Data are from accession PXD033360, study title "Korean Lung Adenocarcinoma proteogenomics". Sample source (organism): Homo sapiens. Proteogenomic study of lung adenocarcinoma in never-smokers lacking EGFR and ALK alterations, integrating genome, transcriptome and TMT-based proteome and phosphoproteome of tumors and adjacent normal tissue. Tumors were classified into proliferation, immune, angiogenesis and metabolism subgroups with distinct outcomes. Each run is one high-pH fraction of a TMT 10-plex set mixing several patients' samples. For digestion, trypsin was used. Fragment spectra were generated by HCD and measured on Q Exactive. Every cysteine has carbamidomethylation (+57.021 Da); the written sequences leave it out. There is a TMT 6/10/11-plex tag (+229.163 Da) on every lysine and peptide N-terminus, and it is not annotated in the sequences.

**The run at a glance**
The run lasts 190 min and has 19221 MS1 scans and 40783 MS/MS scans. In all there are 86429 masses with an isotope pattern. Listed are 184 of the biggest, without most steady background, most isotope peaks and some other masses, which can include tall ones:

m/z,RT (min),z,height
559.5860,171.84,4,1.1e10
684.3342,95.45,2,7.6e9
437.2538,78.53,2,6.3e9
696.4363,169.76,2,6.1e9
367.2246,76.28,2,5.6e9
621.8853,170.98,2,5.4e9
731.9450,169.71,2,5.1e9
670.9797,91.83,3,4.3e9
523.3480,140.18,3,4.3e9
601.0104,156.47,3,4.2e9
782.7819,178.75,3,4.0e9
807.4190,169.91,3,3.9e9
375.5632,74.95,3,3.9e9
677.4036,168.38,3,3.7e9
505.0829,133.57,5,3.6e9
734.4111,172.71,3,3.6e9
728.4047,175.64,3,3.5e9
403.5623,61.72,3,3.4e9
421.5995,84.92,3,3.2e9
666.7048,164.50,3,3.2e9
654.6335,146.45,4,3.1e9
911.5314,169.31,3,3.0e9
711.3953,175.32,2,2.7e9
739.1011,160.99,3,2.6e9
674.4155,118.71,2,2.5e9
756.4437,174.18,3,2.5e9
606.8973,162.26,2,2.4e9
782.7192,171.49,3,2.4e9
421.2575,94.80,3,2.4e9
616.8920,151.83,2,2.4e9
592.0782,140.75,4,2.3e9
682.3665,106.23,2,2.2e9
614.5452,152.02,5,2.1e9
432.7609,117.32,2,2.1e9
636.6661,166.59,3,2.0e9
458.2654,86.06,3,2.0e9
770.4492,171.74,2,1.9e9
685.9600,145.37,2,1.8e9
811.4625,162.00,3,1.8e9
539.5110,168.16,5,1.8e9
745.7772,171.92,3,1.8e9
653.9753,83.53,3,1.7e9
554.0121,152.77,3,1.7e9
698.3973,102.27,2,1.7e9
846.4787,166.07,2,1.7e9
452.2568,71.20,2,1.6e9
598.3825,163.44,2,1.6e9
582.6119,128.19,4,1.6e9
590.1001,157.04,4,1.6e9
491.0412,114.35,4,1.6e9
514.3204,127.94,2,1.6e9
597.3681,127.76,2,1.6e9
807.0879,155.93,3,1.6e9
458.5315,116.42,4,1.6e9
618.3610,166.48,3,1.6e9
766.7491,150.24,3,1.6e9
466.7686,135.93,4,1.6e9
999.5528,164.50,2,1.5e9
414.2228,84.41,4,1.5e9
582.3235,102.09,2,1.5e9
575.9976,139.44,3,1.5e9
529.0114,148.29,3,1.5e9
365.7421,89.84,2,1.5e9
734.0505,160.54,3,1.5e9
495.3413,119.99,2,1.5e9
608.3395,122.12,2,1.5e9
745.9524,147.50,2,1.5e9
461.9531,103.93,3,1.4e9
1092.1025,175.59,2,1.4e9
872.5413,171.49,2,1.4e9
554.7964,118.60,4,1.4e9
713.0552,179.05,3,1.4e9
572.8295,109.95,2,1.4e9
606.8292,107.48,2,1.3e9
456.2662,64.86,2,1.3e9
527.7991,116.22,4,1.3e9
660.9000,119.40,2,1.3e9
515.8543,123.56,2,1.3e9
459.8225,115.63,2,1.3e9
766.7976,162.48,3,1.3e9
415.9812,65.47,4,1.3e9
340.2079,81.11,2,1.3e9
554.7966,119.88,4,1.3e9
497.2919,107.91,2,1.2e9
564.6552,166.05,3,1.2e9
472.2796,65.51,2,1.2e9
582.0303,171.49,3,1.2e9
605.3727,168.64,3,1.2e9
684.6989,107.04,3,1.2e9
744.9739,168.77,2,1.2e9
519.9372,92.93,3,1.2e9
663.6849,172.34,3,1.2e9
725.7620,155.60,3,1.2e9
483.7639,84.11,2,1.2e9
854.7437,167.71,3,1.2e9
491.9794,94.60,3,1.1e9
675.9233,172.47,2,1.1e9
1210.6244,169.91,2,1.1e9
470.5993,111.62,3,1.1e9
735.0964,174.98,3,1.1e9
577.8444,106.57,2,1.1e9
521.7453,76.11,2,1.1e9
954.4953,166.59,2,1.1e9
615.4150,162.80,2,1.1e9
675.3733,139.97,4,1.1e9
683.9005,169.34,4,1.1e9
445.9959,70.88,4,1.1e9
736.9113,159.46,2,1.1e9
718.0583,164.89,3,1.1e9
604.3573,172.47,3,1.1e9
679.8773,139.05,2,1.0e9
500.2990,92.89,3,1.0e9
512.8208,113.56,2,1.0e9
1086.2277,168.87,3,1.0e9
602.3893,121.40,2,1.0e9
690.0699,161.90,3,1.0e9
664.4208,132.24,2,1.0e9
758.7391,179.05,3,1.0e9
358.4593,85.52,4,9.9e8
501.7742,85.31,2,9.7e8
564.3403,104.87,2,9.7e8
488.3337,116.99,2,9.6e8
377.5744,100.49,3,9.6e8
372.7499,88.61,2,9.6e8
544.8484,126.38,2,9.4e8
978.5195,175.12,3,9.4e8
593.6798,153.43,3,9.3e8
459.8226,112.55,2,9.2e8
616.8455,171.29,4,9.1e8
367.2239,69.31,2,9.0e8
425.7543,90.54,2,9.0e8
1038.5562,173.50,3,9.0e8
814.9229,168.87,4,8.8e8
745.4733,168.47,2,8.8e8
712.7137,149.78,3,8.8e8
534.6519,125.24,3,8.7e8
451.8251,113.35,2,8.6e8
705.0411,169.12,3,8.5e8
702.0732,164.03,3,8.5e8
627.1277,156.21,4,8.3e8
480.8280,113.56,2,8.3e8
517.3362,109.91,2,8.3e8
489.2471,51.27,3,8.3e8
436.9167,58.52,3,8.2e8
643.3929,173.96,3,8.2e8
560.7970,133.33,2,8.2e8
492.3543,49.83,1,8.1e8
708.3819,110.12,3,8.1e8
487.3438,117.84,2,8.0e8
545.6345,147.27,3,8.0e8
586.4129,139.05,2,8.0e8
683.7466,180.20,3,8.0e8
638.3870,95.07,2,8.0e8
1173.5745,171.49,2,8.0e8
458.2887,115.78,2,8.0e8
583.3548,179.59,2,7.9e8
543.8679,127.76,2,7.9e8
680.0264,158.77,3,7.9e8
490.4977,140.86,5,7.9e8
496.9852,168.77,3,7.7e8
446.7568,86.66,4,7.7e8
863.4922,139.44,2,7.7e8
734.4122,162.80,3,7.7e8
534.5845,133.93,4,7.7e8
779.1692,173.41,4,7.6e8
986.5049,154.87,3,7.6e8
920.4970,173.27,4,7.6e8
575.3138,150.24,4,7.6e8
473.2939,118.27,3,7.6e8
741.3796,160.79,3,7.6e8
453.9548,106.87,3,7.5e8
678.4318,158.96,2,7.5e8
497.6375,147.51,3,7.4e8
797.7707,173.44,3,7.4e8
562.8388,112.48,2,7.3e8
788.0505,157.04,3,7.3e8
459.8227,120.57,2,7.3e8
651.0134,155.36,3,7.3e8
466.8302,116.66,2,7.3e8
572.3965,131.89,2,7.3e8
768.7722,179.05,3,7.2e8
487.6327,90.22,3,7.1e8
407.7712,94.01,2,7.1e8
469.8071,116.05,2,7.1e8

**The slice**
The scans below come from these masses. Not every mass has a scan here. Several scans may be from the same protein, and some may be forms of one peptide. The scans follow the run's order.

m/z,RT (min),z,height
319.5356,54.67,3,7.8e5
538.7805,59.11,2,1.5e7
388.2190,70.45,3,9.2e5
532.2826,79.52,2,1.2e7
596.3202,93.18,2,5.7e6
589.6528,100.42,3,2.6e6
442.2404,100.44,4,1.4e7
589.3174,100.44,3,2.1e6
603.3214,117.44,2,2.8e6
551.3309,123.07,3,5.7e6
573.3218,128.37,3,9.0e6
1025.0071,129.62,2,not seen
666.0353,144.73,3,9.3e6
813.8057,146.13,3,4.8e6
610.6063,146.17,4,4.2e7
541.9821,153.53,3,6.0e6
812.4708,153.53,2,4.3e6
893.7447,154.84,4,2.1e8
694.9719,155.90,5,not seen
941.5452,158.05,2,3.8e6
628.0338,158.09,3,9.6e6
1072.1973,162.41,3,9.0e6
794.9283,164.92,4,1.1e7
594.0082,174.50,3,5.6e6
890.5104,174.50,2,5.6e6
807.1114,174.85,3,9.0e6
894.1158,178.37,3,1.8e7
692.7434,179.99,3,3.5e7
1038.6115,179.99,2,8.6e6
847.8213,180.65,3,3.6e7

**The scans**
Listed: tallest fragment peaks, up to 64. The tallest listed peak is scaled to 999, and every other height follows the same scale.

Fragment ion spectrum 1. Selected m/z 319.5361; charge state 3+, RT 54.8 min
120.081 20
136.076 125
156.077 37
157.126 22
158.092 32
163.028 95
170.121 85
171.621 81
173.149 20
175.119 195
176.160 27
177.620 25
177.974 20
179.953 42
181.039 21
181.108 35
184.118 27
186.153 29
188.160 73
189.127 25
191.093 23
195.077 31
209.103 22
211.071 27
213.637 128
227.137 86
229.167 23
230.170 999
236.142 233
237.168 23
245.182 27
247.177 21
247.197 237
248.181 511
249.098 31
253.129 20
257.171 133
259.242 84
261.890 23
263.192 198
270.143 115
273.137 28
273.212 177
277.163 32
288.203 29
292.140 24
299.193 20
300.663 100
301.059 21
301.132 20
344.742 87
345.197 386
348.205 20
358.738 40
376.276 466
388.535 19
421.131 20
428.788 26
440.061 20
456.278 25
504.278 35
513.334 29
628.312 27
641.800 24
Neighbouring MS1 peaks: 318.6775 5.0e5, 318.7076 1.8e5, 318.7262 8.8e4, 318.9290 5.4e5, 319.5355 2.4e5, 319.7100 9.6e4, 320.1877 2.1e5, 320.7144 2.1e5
Leading candidate: unidentified

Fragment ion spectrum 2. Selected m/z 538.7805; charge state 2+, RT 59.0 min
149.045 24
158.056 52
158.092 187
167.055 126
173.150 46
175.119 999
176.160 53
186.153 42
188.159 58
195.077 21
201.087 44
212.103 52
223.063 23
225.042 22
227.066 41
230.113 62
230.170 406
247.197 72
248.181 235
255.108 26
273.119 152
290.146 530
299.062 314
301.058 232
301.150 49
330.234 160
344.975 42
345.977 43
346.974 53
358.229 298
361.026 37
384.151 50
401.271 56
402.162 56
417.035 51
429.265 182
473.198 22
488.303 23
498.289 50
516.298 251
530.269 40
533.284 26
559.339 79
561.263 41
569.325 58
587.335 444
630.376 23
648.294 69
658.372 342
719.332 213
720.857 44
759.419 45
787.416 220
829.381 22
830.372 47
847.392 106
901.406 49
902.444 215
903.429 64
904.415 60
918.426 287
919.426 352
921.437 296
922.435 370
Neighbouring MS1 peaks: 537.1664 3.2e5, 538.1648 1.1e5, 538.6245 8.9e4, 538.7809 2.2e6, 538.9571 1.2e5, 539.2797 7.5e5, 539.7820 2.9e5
Leading candidate: QASAAEDR (prob. 99%)
Peak identities: y1-NH3 = 158.092, y1 = 175.119, internal AE = 201.087, internal ASA-H2O = 212.103, internal ASA = 230.113, tag ion = 230.170, y2-NH3 = 273.119, y2 = 290.146, internal ASAA = 301.150, a1 = 330.234, b1 = 358.229, a2 = 401.271, y3-NH3 = 402.162, b2 = 429.265, y4-NH3 = 473.198, a3 = 488.303, b3-H2O = 498.289, b3 = 516.298, p-NH3^2 = 530.269, a4 = 559.339, y5 = 561.263, b4-H2O = 569.325, b4 = 587.335, a5 = 630.376, y6 = 648.294, b5 = 658.372, y7 = 719.332, a6 = 759.419, b6 = 787.416, b7 = 902.444

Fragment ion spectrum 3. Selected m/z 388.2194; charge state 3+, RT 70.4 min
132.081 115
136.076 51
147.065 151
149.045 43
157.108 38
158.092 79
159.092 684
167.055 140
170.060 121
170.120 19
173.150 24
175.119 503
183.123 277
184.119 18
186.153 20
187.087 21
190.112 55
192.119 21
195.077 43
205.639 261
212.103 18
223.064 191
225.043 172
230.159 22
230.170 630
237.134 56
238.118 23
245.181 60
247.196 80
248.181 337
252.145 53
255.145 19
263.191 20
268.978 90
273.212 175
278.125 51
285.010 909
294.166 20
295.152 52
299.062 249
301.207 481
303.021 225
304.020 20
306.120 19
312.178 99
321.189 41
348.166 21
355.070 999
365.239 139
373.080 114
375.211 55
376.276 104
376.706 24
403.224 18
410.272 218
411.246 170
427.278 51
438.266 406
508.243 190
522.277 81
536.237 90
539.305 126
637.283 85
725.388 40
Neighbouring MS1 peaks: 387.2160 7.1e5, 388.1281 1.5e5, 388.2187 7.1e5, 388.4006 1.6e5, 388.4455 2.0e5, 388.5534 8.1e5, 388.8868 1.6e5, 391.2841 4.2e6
Leading candidate: AHWQVHR (prob. 99%)
Peak identities: y1-H2O = 157.108, y1-NH3 = 158.092, imm W = 159.092, y1 = 175.119, tag ion = 230.170, a1 = 273.212, y2-H2O = 294.166, y2-NH3 = 295.152, b1 = 301.207, y2 = 312.178, b4^2 = 376.706, a2 = 410.272, y3 = 411.246, b2 = 438.266, y4-NH3 = 522.277, y4 = 539.305, y5 = 725.388

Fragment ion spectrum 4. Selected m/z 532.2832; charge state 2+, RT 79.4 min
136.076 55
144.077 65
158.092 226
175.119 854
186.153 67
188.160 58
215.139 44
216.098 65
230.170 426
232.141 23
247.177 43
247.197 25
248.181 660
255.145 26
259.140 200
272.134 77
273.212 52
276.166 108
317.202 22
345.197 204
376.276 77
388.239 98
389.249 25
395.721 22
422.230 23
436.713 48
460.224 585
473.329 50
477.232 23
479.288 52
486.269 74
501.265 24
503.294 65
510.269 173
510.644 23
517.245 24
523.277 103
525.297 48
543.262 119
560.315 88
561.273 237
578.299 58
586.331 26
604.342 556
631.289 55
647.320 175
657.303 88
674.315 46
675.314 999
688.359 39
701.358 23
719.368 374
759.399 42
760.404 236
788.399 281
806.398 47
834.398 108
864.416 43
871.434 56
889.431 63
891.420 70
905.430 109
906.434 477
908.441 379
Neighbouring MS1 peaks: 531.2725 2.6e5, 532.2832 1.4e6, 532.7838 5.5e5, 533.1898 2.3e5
Leading candidate: DDTNITR (prob. 99%)
Peak identities: y1-NH3 = 158.092, y1 = 175.119, internal IT = 215.139, internal TN = 216.098, tag ion = 230.170, y2-NH3 = 259.140, y2 = 276.166, a1 = 317.202, b1 = 345.197, y3 = 389.249, b2 = 460.224, y4-NH3 = 486.269, y4 = 503.294, p-H2O^2 = 523.277, b3-H2O = 543.262, b3 = 561.273, y5-H2O = 586.331, y5 = 604.342, a4 = 647.320, b4-H2O = 657.303, b4 = 675.314, y6-H2O = 701.358, y6 = 719.368, a5 = 760.404, b5 = 788.399, b6-H2O = 871.434

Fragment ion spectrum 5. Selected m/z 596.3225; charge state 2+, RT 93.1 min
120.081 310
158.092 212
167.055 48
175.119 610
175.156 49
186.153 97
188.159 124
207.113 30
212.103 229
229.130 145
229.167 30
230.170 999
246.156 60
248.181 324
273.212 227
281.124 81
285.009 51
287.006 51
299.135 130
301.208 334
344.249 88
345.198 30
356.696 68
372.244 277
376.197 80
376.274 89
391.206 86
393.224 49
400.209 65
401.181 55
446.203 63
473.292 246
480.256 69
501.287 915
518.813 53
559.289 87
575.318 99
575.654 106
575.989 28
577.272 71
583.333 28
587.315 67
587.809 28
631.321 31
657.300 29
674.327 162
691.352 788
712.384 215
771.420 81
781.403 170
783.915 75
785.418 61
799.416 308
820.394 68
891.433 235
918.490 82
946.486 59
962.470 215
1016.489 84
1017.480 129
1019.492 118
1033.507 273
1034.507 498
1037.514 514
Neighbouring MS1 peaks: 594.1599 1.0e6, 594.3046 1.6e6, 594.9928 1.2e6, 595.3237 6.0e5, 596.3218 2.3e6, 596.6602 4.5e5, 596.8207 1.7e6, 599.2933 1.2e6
Leading candidate: AAEPNSFAR (prob. 90%)
Peak identities: imm F = 120.081, y1-NH3 = 158.092, y1 = 175.119, internal PN = 212.103, y2-NH3 = 229.130, tag ion = 230.170, y2 = 246.156, a1 = 273.212, internal PNS-H2O = 281.124, internal PNS = 299.135, b1 = 301.208, a2 = 344.249, b2 = 372.244, y3-NH3 = 376.197, y3 = 393.224, internal PNSF = 446.203, a3 = 473.292, y4 = 480.256, b3 = 501.287, y5-NH3 = 577.272, p-H2O^2 = 587.315, p-NH3^2 = 587.809, y6-NH3 = 674.327, y6 = 691.352, b5 = 712.384, a6 = 771.420, b6-H2O = 781.403, b6 = 799.416, y7 = 820.394, y8 = 891.433, a7 = 918.490, b7 = 946.486

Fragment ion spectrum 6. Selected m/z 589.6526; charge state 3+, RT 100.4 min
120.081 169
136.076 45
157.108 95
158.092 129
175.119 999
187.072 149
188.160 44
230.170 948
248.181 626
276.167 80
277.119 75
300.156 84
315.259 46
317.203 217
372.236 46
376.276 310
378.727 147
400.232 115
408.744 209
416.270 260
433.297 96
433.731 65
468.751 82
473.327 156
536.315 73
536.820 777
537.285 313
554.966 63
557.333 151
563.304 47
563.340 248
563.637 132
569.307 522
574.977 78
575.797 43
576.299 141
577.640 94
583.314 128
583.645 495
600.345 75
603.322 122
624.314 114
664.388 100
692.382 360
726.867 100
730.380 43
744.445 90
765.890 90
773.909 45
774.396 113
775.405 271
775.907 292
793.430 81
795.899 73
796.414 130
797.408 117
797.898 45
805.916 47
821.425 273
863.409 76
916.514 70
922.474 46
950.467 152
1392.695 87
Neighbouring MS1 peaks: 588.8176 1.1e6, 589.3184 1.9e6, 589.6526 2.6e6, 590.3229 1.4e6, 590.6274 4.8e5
Leading candidate: SVFEEEVRETRR selected as M+1 (prob. 99%)
Peak identities: imm F = 120.081, y1-H2O = 157.108, y1-NH3 = 158.092, y1 = 175.119, tag ion = 230.170, b1 = 317.203, y6-NH3^2 = 400.232, y6^2 = 408.744, b2 = 416.270, b3 = 563.340, p-H2O^3 = 583.314, p-NH3^3 = 583.645, b8^2 = 603.322, a4 = 664.388, b4 = 692.382, a5 = 793.430, b11^2 = 796.414, b5 = 821.425, a6 = 922.474, b6 = 950.467

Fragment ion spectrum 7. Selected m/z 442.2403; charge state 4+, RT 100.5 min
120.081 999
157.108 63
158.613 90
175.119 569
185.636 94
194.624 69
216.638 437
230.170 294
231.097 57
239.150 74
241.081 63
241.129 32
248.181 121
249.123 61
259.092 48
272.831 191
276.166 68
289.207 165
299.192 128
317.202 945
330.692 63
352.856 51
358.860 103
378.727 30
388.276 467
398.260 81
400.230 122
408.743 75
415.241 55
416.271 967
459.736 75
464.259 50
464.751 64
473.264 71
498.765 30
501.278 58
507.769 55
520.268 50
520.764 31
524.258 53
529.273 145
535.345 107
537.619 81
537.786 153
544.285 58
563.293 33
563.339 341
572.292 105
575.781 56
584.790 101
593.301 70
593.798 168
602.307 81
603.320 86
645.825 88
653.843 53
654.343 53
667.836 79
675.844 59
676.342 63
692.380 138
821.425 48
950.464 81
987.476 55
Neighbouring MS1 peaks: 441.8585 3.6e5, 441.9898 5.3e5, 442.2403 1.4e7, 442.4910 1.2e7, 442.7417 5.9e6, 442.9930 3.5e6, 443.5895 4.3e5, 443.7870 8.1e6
Leading candidate: SVFEEEVRETRR (prob. 99%)
Peak identities: imm F = 120.081, y1-H2O = 157.108, y1 = 175.119, y3^2 = 216.638, tag ion = 230.170, internal ET = 231.097, internal EE-H2O = 241.081, internal EE = 259.092, y6^3 = 272.831, a1 = 289.207, b1 = 317.202, y8^3 = 358.860, a2 = 388.276, b2-H2O = 398.260, y6-NH3^2 = 400.230, y6^2 = 408.743, y3-NH3 = 415.241, b2 = 416.271, y7-H2O^2 = 464.259, y7-NH3^2 = 464.751, y7^2 = 473.264, y8-NH3^2 = 529.273, a3 = 535.345, y8^2 = 537.786, y4-NH3 = 544.285, b3 = 563.339, y9-H2O^2 = 593.301, y9-NH3^2 = 593.798, y9^2 = 602.307, b8^2 = 603.320, b9^2 = 667.836, y10^2 = 675.844, y10^2 13C = 676.342, b4 = 692.380, b5 = 821.425, b6 = 950.464

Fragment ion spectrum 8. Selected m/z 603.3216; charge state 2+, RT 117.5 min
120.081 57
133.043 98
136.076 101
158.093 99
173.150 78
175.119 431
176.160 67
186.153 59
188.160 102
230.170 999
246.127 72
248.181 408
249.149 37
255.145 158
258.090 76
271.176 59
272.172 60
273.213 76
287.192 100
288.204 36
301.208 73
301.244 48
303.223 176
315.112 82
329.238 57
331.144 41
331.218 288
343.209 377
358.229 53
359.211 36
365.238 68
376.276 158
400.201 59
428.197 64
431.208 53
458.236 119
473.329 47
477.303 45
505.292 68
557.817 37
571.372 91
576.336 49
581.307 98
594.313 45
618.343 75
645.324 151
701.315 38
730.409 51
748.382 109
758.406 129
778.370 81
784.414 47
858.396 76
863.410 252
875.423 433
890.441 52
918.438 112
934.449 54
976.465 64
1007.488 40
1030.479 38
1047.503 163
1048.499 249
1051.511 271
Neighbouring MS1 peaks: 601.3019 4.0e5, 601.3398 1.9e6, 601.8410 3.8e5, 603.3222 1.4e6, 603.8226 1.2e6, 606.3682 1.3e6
Leading candidate: TPCGLCLR (prob. 99%)
Peak identities: imm C(cam) = 133.043, y1-NH3 = 158.093, y1 = 175.119, tag ion = 230.170, y2-NH3 = 271.176, y2 = 288.204, a1 = 303.223, internal PCG = 315.112, internal CGL = 331.144, b1 = 331.218, internal PCGL = 428.197, y3-NH3 = 431.208, p-H2O^2 = 594.313, y5 = 618.343, b4 = 645.324, internal PCGLCL = 701.315, a5 = 730.409, b5 = 758.406, y6 = 778.370, y7-NH3 = 858.396, y7 = 875.423, a6 = 890.441, b6 = 918.438

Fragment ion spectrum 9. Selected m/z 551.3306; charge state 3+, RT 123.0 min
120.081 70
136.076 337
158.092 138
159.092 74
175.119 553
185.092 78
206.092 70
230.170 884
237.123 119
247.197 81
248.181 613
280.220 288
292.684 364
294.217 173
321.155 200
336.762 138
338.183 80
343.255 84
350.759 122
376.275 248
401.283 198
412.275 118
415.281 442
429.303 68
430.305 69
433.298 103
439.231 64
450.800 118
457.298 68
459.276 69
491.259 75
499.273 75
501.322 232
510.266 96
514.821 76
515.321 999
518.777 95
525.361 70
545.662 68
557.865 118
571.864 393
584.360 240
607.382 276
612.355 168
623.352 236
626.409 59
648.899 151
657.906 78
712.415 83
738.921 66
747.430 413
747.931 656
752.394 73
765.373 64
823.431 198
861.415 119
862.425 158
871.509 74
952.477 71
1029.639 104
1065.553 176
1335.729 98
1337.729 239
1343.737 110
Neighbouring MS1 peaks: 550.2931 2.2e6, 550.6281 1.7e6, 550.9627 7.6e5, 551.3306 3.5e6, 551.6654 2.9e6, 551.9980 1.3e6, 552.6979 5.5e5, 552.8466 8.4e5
Leading candidate: KLEAEIATYR (prob. 99%)
Peak identities: imm Y = 136.076, y1-NH3 = 158.092, y1 = 175.119, tag ion = 230.170, b1^2 = 294.217, y2-NH3 = 321.155, y2 = 338.183, b2^2 = 350.759, b3^2 = 415.281, y3 = 439.231, b4^2 = 450.800, y4 = 510.266, b5^2 = 515.321, b6^2 = 571.864, b7^2 = 607.382, y5 = 623.352, b8-H2O^2 = 648.899, b8^2 = 657.906, y6 = 752.394, y7 = 823.431, y8 = 952.477, b5 = 1029.639, y9 = 1065.553

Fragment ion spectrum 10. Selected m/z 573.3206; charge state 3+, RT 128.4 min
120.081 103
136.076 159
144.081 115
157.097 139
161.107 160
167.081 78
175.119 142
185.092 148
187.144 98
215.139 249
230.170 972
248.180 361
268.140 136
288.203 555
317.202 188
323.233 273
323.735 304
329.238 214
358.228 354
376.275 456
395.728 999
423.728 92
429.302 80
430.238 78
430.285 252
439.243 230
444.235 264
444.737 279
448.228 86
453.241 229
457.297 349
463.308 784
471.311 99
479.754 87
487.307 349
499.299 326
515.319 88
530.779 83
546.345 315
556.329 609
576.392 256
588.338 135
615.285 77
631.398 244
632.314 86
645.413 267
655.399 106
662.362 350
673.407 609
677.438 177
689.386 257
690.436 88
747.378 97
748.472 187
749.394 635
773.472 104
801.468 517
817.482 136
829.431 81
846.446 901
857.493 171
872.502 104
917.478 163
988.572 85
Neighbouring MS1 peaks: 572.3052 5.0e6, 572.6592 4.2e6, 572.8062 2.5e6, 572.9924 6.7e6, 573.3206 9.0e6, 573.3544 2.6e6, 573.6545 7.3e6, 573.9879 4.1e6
Leading candidate: SLGSVQAPSYGARPV (prob. 99%)
Peak identities: imm Y = 136.076, y2 = 215.139, tag ion = 230.170, b1 = 317.202, y8^2 = 423.728, b2 = 430.285, internal YGAR = 448.228, b3 = 487.307, y5 = 499.299, b4-H2O = 556.329, internal PSYGAR = 632.314, a5 = 645.413, b5-H2O = 655.399, y6 = 662.362, b5 = 673.407, y7 = 749.394, a6 = 773.472, b6 = 801.468, y8 = 846.446, b7 = 872.502, y9 = 917.478

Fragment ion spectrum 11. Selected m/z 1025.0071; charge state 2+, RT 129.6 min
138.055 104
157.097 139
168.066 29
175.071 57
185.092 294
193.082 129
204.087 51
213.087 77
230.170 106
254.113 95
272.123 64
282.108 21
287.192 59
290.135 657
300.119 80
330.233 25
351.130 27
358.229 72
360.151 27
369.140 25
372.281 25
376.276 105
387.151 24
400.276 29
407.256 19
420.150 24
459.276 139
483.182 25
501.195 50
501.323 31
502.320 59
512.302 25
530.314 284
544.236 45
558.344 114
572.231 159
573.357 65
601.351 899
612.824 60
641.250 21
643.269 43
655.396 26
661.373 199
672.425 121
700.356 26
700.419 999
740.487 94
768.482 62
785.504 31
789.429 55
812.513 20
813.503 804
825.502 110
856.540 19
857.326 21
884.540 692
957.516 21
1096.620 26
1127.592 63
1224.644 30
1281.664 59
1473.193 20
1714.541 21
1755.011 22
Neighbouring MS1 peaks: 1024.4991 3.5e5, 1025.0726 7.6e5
Leading candidate: GATAAVLAPDSSNASSEPSS selected as M+1 (prob. 98%)
Peak identities: internal PS-CO = 157.097, y2-H2O = 175.071, internal PS = 185.092, y2 = 193.082, internal PD = 213.087, tag ion = 230.170, y3-H2O = 272.123, internal PDS-H2O = 282.108, b1 = 287.192, y3 = 290.135, internal PDS = 300.119, a2 = 330.233, b2 = 358.229, internal SSNA = 360.151, internal PDSS = 387.151, b3 = 459.276, internal PDSSN = 501.195, a4 = 502.320, b4-H2O = 512.302, b4 = 530.314, internal PDSSNA = 572.231, a5 = 573.357, b5 = 601.351, a6 = 672.425, b6 = 700.419, a7 = 785.504, b7 = 813.503, a8 = 856.540, b8 = 884.540, b10 = 1096.620

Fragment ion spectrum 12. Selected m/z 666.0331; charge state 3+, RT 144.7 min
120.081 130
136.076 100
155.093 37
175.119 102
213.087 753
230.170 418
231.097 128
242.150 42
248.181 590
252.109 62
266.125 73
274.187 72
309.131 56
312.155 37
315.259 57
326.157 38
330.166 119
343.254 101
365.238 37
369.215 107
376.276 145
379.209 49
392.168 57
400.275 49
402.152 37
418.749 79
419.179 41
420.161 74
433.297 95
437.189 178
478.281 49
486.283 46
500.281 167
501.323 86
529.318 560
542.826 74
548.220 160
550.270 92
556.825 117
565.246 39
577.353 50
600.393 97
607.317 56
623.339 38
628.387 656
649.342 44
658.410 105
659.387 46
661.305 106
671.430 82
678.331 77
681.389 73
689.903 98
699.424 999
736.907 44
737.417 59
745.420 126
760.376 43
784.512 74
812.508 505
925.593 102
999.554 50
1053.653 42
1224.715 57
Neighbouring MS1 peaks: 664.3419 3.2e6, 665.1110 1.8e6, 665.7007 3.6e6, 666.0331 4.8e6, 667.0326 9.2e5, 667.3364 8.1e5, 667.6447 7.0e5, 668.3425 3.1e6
Leading candidate: LGEVALLQGNHQIVEM(ox) (prob. 90%)
Peak identities: tag ion = 230.170, y2-CH4SO = 231.097, internal GNH = 309.131, a1 = 315.259, y3-CH4SO = 330.166, b1 = 343.254, internal HQI = 379.209, b2 = 400.275, internal QGNH = 437.189, a3 = 501.323, b3 = 529.318, a4 = 600.393, b4 = 628.387, a5 = 671.430, b11^2 = 681.389, b5 = 699.424, b12-NH3^2 = 736.907, b12^2 = 745.420, a6 = 784.512, b6 = 812.508, b7 = 925.593, b8 = 1053.653, b10 = 1224.715

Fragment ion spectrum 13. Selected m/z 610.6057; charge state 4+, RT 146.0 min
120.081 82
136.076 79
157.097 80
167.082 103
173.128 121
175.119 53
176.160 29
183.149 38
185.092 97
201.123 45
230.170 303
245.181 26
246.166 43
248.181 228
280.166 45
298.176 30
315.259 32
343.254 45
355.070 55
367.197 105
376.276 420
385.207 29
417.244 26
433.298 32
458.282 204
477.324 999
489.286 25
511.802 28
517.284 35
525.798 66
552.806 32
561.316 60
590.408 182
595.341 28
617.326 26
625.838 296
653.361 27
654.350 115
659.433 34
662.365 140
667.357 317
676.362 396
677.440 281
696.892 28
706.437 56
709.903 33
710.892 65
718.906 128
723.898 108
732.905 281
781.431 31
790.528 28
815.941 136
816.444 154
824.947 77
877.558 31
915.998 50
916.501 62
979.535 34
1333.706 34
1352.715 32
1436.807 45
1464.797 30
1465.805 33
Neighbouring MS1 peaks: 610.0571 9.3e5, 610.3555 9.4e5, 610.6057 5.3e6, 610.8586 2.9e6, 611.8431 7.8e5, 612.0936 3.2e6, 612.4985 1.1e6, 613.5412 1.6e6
Leading candidate: LDHVRAEAETLPSLSITK selected as M+1 (prob. 99%)
Peak identities: internal PS-CO = 157.097, internal PS-H2O = 167.082, internal SL-CO = 173.128, internal PS = 185.092, internal SL = 201.123, tag ion = 230.170, b3^2 = 298.176, a1 = 315.259, b1 = 343.254, y1 = 376.276, internal PSLS = 385.207, b5-NH3^2 = 417.244, b2 = 458.282, y2 = 477.324, b7-NH3^2 = 517.284, b7^2 = 525.798, b8-NH3^2 = 552.806, b8^2 = 561.316, y3 = 590.408, b3 = 595.341, b9-NH3^2 = 617.326, b9^2 = 625.838, y4-H2O = 659.433, b10-H2O^2 = 667.357, b10^2 = 676.362, y4 = 677.440, b11-H2O^2 = 723.898, b11^2 = 732.905, b12^2 = 781.431, y5 = 790.528, b13-H2O^2 = 815.941, b13-H2O^2 13C = 816.444, b13^2 = 824.947, y6 = 877.558, b15-H2O^2 = 915.998, b15-H2O^2 13C = 916.501, b10-H2O = 1333.706, a11 = 1436.807, b11 = 1464.797, b11 13C = 1465.805

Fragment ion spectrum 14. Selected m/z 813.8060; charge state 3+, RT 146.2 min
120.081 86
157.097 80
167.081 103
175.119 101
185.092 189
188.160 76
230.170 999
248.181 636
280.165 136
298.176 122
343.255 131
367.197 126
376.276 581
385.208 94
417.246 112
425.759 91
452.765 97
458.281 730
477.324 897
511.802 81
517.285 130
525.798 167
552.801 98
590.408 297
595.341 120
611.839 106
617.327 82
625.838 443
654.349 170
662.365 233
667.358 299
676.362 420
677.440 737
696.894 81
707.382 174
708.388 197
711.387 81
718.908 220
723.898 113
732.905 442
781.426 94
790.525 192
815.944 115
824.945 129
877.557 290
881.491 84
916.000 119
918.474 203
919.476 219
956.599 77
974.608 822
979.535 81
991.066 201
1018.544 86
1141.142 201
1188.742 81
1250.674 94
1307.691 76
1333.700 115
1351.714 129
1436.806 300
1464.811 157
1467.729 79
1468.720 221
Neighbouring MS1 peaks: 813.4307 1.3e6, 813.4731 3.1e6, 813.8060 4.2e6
Leading candidate: LDHVRAEAETLPSLSITK selected as M+1 (prob. 99%)
Peak identities: internal PS-CO = 157.097, internal PS-H2O = 167.081, internal PS = 185.092, tag ion = 230.170, b3^2 = 298.176, b1 = 343.255, y1 = 376.276, internal PSLS = 385.208, b5-NH3^2 = 417.246, b5^2 = 425.759, b6-NH3^2 = 452.765, b2 = 458.281, y2 = 477.324, b7-NH3^2 = 517.285, b7^2 = 525.798, b8-NH3^2 = 552.801, y3 = 590.408, b3 = 595.341, b9-NH3^2 = 617.327, b9^2 = 625.838, b10-H2O^2 = 667.358, b10^2 = 676.362, y4 = 677.440, b11-H2O^2 = 723.898, b11^2 = 732.905, b12^2 = 781.426, y5 = 790.525, b13-H2O^2 = 815.944, b13^2 = 824.945, y6 = 877.557, b14^2 = 881.491, b15-H2O^2 = 916.000, y7-H2O = 956.599, y7 = 974.608, y16^2 = 991.066, y9 = 1188.742, b9 = 1250.674, b10-H2O = 1333.700, b10 = 1351.714, a11 = 1436.806, b11 = 1464.811

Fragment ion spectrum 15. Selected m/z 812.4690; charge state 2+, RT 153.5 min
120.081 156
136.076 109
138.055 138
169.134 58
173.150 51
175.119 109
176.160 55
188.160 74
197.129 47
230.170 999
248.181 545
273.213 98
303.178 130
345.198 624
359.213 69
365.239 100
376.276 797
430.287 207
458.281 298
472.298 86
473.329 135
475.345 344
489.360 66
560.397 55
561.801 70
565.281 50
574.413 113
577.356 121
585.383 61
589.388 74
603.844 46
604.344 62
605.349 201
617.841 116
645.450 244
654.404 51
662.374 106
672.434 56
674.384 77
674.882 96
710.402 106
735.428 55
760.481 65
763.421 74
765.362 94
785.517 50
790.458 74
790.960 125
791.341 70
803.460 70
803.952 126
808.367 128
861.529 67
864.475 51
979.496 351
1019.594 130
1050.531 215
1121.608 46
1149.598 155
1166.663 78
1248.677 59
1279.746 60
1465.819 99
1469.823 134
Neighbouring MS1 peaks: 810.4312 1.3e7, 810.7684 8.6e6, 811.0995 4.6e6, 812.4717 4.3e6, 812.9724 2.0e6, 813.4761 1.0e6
Leading candidate: DLFGTTDAVVK (prob. 99%)
Peak identities: imm F = 120.081, tag ion = 230.170, b1 = 345.198, y1 = 376.276, a2 = 430.287, b2 = 458.281, y2 = 475.345, y3 = 574.413, a3 = 577.356, b3 = 605.349, y4 = 645.450, b4 = 662.374, a5 = 735.428, y5 = 760.481, b5 = 763.421, p-H2O^2 = 803.460, p-NH3^2 = 803.952, y6 = 861.529, b6 = 864.475, b7 = 979.496, y8 = 1019.594, b8 = 1050.531, a9 = 1121.608, b9 = 1149.598, y9 = 1166.663, b10 = 1248.677, y10 = 1279.746

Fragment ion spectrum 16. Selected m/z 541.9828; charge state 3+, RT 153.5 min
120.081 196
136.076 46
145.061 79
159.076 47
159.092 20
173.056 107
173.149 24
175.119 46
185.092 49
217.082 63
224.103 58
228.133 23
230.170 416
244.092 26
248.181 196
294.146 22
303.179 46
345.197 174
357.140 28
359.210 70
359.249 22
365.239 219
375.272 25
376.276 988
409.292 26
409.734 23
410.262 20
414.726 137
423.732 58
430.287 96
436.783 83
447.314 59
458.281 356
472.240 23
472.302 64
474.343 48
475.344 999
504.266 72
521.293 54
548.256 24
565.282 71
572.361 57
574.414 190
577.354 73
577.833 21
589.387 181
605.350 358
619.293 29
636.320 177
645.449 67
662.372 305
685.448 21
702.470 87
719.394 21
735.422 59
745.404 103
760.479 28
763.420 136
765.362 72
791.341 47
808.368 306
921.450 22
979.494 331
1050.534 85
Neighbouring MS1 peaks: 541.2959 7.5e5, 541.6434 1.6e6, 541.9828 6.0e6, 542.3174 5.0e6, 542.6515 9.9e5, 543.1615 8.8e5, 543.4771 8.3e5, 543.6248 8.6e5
The same neutral mass as scan 15, at another charge and at about the same time. Recurring here: scan 15's b5, b7, b8, y1, y2, y3, y4 and y5.
Leading candidate: DLFGTTDAVVK (prob. 99%)
Peak identities: imm F = 120.081, internal GT = 159.076, internal TD = 217.082, tag ion = 230.170, b1 = 345.197, y1-NH3 = 359.249, y1 = 376.276, a2 = 430.287, b2 = 458.281, y2 = 475.344, y3 = 574.414, a3 = 577.354, b3 = 605.350, y4 = 645.449, b4 = 662.372, a5 = 735.422, b5-H2O = 745.404, y5 = 760.479, b5 = 763.420, b7 = 979.494, b8 = 1050.534

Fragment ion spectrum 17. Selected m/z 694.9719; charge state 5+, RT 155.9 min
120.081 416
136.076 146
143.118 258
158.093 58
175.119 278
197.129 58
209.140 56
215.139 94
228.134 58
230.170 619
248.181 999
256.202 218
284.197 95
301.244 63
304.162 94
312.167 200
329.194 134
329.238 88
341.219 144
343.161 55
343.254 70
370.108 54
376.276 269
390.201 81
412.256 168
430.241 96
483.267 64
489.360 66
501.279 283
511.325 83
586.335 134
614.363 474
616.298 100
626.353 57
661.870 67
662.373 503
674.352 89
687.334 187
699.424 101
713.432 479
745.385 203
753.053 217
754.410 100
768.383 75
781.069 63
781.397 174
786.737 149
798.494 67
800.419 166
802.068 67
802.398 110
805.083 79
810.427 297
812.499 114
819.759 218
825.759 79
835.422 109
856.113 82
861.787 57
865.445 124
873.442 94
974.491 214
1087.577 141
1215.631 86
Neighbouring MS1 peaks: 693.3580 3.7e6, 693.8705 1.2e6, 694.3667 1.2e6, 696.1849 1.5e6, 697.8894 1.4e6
Leading candidate: VMATTGGTNLRDDIM(ox)RLDDTVHVVIATPGR selected as M+1 (prob. 80%); VM(ox)ATTGGTNLRDDIMRLDDTVHVVIATPGR selected as M+1 (prob. 10%)
The doubt is over which residue is modified.
Peak identities (top candidate): y1-NH3 = 158.093, y1 = 175.119, tag ion = 230.170, internal VIA = 284.197, a1 = 301.244, y3-NH3 = 312.167, y3 = 329.194, b1 = 329.238, y4 = 430.241, y5-H2O = 483.267, y5 = 501.279, y6 = 614.363, y7 = 713.432, b13^2 = 781.397, y8 = 812.499

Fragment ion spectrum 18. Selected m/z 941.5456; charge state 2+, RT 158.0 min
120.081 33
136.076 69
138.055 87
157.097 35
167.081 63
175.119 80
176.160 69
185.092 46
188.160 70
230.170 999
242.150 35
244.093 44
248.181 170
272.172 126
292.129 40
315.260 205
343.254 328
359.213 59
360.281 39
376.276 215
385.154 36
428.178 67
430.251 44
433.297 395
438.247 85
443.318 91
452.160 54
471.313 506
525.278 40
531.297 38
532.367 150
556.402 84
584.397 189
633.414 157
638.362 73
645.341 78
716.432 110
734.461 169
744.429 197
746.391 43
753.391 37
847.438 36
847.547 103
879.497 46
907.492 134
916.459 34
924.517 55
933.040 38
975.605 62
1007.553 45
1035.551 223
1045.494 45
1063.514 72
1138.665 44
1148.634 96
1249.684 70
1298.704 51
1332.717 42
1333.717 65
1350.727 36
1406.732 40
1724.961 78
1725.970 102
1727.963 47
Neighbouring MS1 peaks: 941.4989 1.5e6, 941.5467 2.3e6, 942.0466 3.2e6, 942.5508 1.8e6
Leading candidate: LQLCYQLTTVGK (prob. 99%)
Peak identities: imm Y = 136.076, internal VG = 157.097, tag ion = 230.170, internal QL = 242.150, internal YQ = 292.129, a1 = 315.260, b1 = 343.254, y1 = 376.276, y2 = 433.297, a2 = 443.318, internal CYQ = 452.160, b2 = 471.313, y3 = 532.367, a3 = 556.402, b3 = 584.397, y4 = 633.414, a4 = 716.432, y5 = 734.461, b4 = 744.429, y6 = 847.547, a5 = 879.497, b5 = 907.492, p-NH3^2 = 933.040, y7 = 975.605, a6 = 1007.553, b6 = 1035.551, y8 = 1138.665, b7 = 1148.634, b8 = 1249.684, y9 = 1298.704, b9-H2O = 1332.717, b9-H2O 13C = 1333.717, b9 = 1350.727

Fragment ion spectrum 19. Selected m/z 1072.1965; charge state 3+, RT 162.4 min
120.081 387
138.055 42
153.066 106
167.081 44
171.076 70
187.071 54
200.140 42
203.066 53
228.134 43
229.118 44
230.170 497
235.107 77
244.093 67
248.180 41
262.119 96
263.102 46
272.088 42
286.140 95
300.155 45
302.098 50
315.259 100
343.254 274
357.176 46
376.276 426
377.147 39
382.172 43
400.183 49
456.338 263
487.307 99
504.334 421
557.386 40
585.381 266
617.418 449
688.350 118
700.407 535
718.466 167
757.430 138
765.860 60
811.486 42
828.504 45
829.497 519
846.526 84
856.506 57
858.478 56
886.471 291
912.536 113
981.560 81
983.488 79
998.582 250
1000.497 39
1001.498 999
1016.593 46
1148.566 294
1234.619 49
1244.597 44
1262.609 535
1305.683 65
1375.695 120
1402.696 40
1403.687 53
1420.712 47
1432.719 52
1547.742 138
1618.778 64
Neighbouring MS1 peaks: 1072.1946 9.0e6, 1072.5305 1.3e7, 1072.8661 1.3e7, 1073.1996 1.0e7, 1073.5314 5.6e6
Leading candidate: LLEDGEDFNLGDALDSSNSM(ox)QTIQK (prob. 99%)
Peak identities: imm F = 120.081, internal GE = 187.071, internal NL-CO = 200.140, internal DS = 203.066, internal NL = 228.134, internal LD = 229.118, tag ion = 230.170, internal DF-CO = 235.107, internal GDA = 244.093, internal FN = 262.119, internal DF = 263.102, internal LGD = 286.140, internal DAL = 300.155, internal EDG = 302.098, a1 = 315.259, b1 = 343.254, internal LGDA = 357.176, y1 = 376.276, internal DFN = 377.147, internal NLGD = 400.183, b2 = 456.338, y2-NH3 = 487.307, y2 = 504.334, a3 = 557.386, b3 = 585.381, y3 = 617.418, b4 = 700.407, y4 = 718.466, b5 = 757.430, y5-NH3 = 829.497, y5 = 846.526, a6 = 858.478, b6 = 886.471, b7-H2O = 983.488, b7 = 1001.498, y7-CH4SO = 1016.593, b8 = 1148.566, a9 = 1234.619, b9-H2O = 1244.597, b9 = 1262.609, b10 = 1375.695, b11 = 1432.719, b12 = 1547.742, b13 = 1618.778

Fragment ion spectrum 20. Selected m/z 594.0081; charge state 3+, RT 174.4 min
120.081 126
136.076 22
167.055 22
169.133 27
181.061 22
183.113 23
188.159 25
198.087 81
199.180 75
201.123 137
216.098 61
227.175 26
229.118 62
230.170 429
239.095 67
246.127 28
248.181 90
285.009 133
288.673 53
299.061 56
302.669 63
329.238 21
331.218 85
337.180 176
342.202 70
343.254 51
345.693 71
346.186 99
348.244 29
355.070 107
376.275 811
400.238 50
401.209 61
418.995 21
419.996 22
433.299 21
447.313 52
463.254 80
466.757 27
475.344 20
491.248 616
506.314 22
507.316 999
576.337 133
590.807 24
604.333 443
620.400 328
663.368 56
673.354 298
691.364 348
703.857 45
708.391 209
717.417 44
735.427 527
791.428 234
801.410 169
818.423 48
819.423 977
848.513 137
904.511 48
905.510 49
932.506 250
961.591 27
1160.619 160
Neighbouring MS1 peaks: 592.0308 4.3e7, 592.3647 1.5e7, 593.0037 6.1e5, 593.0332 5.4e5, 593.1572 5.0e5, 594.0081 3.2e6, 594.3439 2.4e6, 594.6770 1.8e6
Leading candidate: TCLSQLLDIMK (prob. 99%)
Peak identities: internal LS-H2O = 183.113, internal SQ-H2O = 198.087, internal LL-CO = 199.180, internal LS = 201.123, internal SQ = 216.098, internal LL = 227.175, internal LD = 229.118, tag ion = 230.170, b1 = 331.218, internal LLD = 342.202, y1 = 376.275, a2 = 463.254, b2 = 491.248, y2 = 507.316, a3 = 576.337, b3 = 604.333, y3 = 620.400, a4 = 663.368, b4-H2O = 673.354, b4 = 691.364, y4-H2O = 717.417, y4 = 735.427, a5 = 791.428, b5-H2O = 801.410, b5 = 819.423, y5 = 848.513, a6 = 904.511, a6 13C = 905.510, b6 = 932.506, y6 = 961.591, b8 = 1160.619

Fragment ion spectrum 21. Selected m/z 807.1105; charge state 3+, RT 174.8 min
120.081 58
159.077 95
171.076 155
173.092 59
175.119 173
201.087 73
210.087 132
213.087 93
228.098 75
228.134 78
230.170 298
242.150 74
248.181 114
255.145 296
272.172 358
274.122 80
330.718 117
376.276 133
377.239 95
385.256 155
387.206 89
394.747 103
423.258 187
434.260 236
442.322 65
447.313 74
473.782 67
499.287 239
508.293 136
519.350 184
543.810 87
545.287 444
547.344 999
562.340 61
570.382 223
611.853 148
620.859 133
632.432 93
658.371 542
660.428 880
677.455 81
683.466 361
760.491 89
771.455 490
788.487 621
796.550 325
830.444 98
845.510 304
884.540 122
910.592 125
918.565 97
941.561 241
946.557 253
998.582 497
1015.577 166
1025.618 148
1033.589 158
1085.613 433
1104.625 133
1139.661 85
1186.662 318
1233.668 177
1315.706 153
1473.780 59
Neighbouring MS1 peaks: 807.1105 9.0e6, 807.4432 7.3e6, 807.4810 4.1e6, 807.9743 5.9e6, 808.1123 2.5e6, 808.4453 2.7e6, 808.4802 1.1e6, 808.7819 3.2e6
Leading candidate: FGLLQGTSAETSGGLLICLPR (prob. 99%)
Peak identities: imm F = 120.081, internal GT = 159.077, internal AE-CO = 173.092, y1 = 175.119, internal AE = 201.087, internal GGL = 228.134, tag ion = 230.170, internal LQ = 242.150, y2-NH3 = 255.145, y2 = 272.172, internal IC = 274.122, b1 = 377.239, y3 = 385.256, internal LIC = 387.206, b2 = 434.260, a3 = 519.350, y4 = 545.287, b3 = 547.344, a4 = 632.432, y5 = 658.371, b4 = 660.428, a5 = 760.491, y6 = 771.455, b5 = 788.487, b6 = 845.510, y7 = 884.540, a7 = 918.565, y8 = 941.561, b7 = 946.557, y9 = 998.582, b8-H2O = 1015.577, b8 = 1033.589, y10 = 1085.613, b9 = 1104.625, y11 = 1186.662, b10 = 1233.668, y12 = 1315.706, y14 = 1473.780

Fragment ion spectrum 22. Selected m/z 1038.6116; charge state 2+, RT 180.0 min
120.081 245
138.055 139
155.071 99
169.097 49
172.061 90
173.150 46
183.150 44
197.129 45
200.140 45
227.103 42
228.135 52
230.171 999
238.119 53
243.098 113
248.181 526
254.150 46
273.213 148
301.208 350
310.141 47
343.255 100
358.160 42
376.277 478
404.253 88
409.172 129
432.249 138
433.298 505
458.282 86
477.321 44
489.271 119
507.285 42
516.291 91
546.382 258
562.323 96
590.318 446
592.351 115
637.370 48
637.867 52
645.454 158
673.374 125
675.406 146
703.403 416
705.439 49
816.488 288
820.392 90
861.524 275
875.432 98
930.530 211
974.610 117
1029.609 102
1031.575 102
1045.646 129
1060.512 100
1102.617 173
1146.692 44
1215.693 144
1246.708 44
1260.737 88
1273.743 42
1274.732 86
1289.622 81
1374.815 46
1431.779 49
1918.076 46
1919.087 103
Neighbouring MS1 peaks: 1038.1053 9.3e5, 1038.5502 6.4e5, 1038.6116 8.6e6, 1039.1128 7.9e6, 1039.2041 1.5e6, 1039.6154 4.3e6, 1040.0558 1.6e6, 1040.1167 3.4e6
Leading candidate: AMGTLLNTAISEVIGK (prob. 99%)
Peak identities: internal LN-CO = 200.140, internal LN = 228.135, tag ion = 230.171, a1 = 273.213, b1 = 301.208, y1 = 376.277, a2 = 404.253, b2 = 432.249, y2 = 433.298, b3 = 489.271, y3 = 546.382, a4 = 562.323, b4 = 590.318, y4 = 645.454, a5 = 675.406, b5 = 703.403, b6 = 816.488, y6 = 861.524, b7 = 930.530, y7 = 974.610, p-H2O^2 = 1029.609, b8 = 1031.575, y8 = 1045.646, b9 = 1102.617, y9 = 1146.692, b10 = 1215.693, y10 = 1260.737, b12 = 1431.779

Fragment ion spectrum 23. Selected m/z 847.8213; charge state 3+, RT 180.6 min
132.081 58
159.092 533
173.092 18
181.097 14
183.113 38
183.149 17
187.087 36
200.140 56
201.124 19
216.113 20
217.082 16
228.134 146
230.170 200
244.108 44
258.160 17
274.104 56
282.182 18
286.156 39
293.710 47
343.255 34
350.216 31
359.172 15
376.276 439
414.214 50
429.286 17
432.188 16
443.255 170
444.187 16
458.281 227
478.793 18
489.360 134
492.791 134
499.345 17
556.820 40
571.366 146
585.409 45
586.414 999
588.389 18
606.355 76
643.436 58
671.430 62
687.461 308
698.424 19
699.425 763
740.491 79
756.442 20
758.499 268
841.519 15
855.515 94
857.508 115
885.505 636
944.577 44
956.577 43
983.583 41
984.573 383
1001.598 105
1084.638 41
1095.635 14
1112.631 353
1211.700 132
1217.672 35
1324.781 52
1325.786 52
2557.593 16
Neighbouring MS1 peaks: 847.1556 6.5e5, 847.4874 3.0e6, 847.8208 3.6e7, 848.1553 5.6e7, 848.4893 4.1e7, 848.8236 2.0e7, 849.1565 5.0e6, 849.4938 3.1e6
Leading candidate: LDLQWVQVLSEGWATPLK (prob. 99%)
Peak identities: imm W = 159.092, internal AT = 173.092, internal LS-H2O = 183.113, internal VQ-CO = 200.140, internal LS = 201.124, internal GW-CO = 216.113, internal SE = 217.082, internal VQ = 228.134, tag ion = 230.170, internal GW = 244.108, internal WV-CO = 258.160, internal SEG = 274.104, internal WV = 286.156, y3^2 = 293.710, b1 = 343.255, internal WAT = 359.172, y1 = 376.276, internal QWV = 414.214, internal EGWA = 444.187, b2 = 458.281, y2 = 489.360, y7-NH3^2 = 492.791, y8-H2O^2 = 556.820, b3 = 571.366, y3 = 586.414, a4 = 671.430, y4 = 687.461, b4 = 699.425, y5-H2O = 740.491, y5 = 758.499, a5 = 857.508, b5 = 885.505, y6 = 944.577, a6 = 956.577, y7-H2O = 983.583, b6 = 984.573, y7 = 1001.598, a7 = 1084.638, b7 = 1112.631, b8 = 1211.700, y9 = 1217.672, b9 = 1324.781, b9 13C = 1325.786

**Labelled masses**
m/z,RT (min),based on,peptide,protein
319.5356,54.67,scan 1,no label,-
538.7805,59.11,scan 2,QASAAEDR,LMNB2
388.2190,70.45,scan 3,AHWQVHR,COL14A1
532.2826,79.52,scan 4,DDTNITR,KRT18 (or a close relative)
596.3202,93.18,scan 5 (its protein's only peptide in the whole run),AAEPNSFAR,FBXO38 (rests on one peptide)
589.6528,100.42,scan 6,SVFEEEVRETRR selected as M+1,LMNB2
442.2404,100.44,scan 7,SVFEEEVRETRR,LMNB2
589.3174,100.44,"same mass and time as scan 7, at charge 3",SVFEEEVRETRR,LMNB2
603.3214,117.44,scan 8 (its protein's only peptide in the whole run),TPCGLCLR,SETDB1 (rests on one peptide)
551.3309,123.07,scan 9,KLEAEIATYR,KRT18 (or a close relative)
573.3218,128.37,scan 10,SLGSVQAPSYGARPV,KRT18 (or a close relative)
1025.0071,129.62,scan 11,GATAAVLAPDSSNASSEPSS selected as M+1,SEPHS2
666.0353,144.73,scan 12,LGEVALLQGNHQIVEM(ox),COPA
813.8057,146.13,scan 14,LDHVRAEAETLPSLSITK selected as M+1,PAPSS2
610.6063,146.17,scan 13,LDHVRAEAETLPSLSITK selected as M+1,PAPSS2
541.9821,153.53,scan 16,DLFGTTDAVVK,COPA
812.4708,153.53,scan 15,DLFGTTDAVVK,COPA
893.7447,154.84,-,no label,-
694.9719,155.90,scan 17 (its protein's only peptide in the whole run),VMATTGGTNLRDDIM(ox)RLDDTVHVVIATPGR selected as M+1 (site uncertain),DDX6 (rests on one peptide)
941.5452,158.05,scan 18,LQLCYQLTTVGK,COPA
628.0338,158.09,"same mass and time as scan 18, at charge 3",LQLCYQLTTVGK,COPA
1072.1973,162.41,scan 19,LLEDGEDFNLGDALDSSNSM(ox)QTIQK,KRT18 (or a close relative)
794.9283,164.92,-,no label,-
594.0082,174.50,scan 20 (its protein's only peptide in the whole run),TCLSQLLDIMK,CCNH (rests on one peptide)
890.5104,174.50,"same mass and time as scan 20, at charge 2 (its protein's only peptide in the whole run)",TCLSQLLDIMK,CCNH (rests on one peptide)
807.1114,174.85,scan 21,FGLLQGTSAETSGGLLICLPR,SEPHS2
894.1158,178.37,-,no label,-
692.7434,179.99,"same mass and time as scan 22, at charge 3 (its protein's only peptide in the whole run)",AMGTLLNTAISEVIGK,ZW10 (rests on one peptide)
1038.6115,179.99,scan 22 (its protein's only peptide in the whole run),AMGTLLNTAISEVIGK,ZW10 (rests on one peptide)
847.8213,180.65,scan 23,LDLQWVQVLSEGWATPLK,PAPSS2

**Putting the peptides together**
- Scans 2, 6 and 7: 2 peptides of Lamin-B2 (LMNB2, Q03252). These scans cover residues 224-235 and 327-334 of its 620 residues.
- Scans 4, 9, 10 and 19: 4 peptides of Keratin, type I cytoskeletal 18 (KRT18, P05783). These scans cover residues 15-29, 190-196, 372-381 and 383-407 of its 430 residues.
- Scans 11 and 21: 2 peptides of Selenide, water dikinase 2 (SEPHS2, Q99611). These scans cover residues 360-380 and 429-448 of its 448 residues.
- Scans 12, 15, 16 and 18: 3 peptides of Coatomer subunit alpha (COPA, P53621). These scans cover residues 188-198, 677-692 and 1010-1021 of its 1224 residues.
- Scans 13, 14 and 23: 2 peptides of Bifunctional 3'-phosphoadenosine 5'-phosphosulfate synthase 2 (PAPSS2, O95340). These scans cover residues 234-269 of its 614 residues.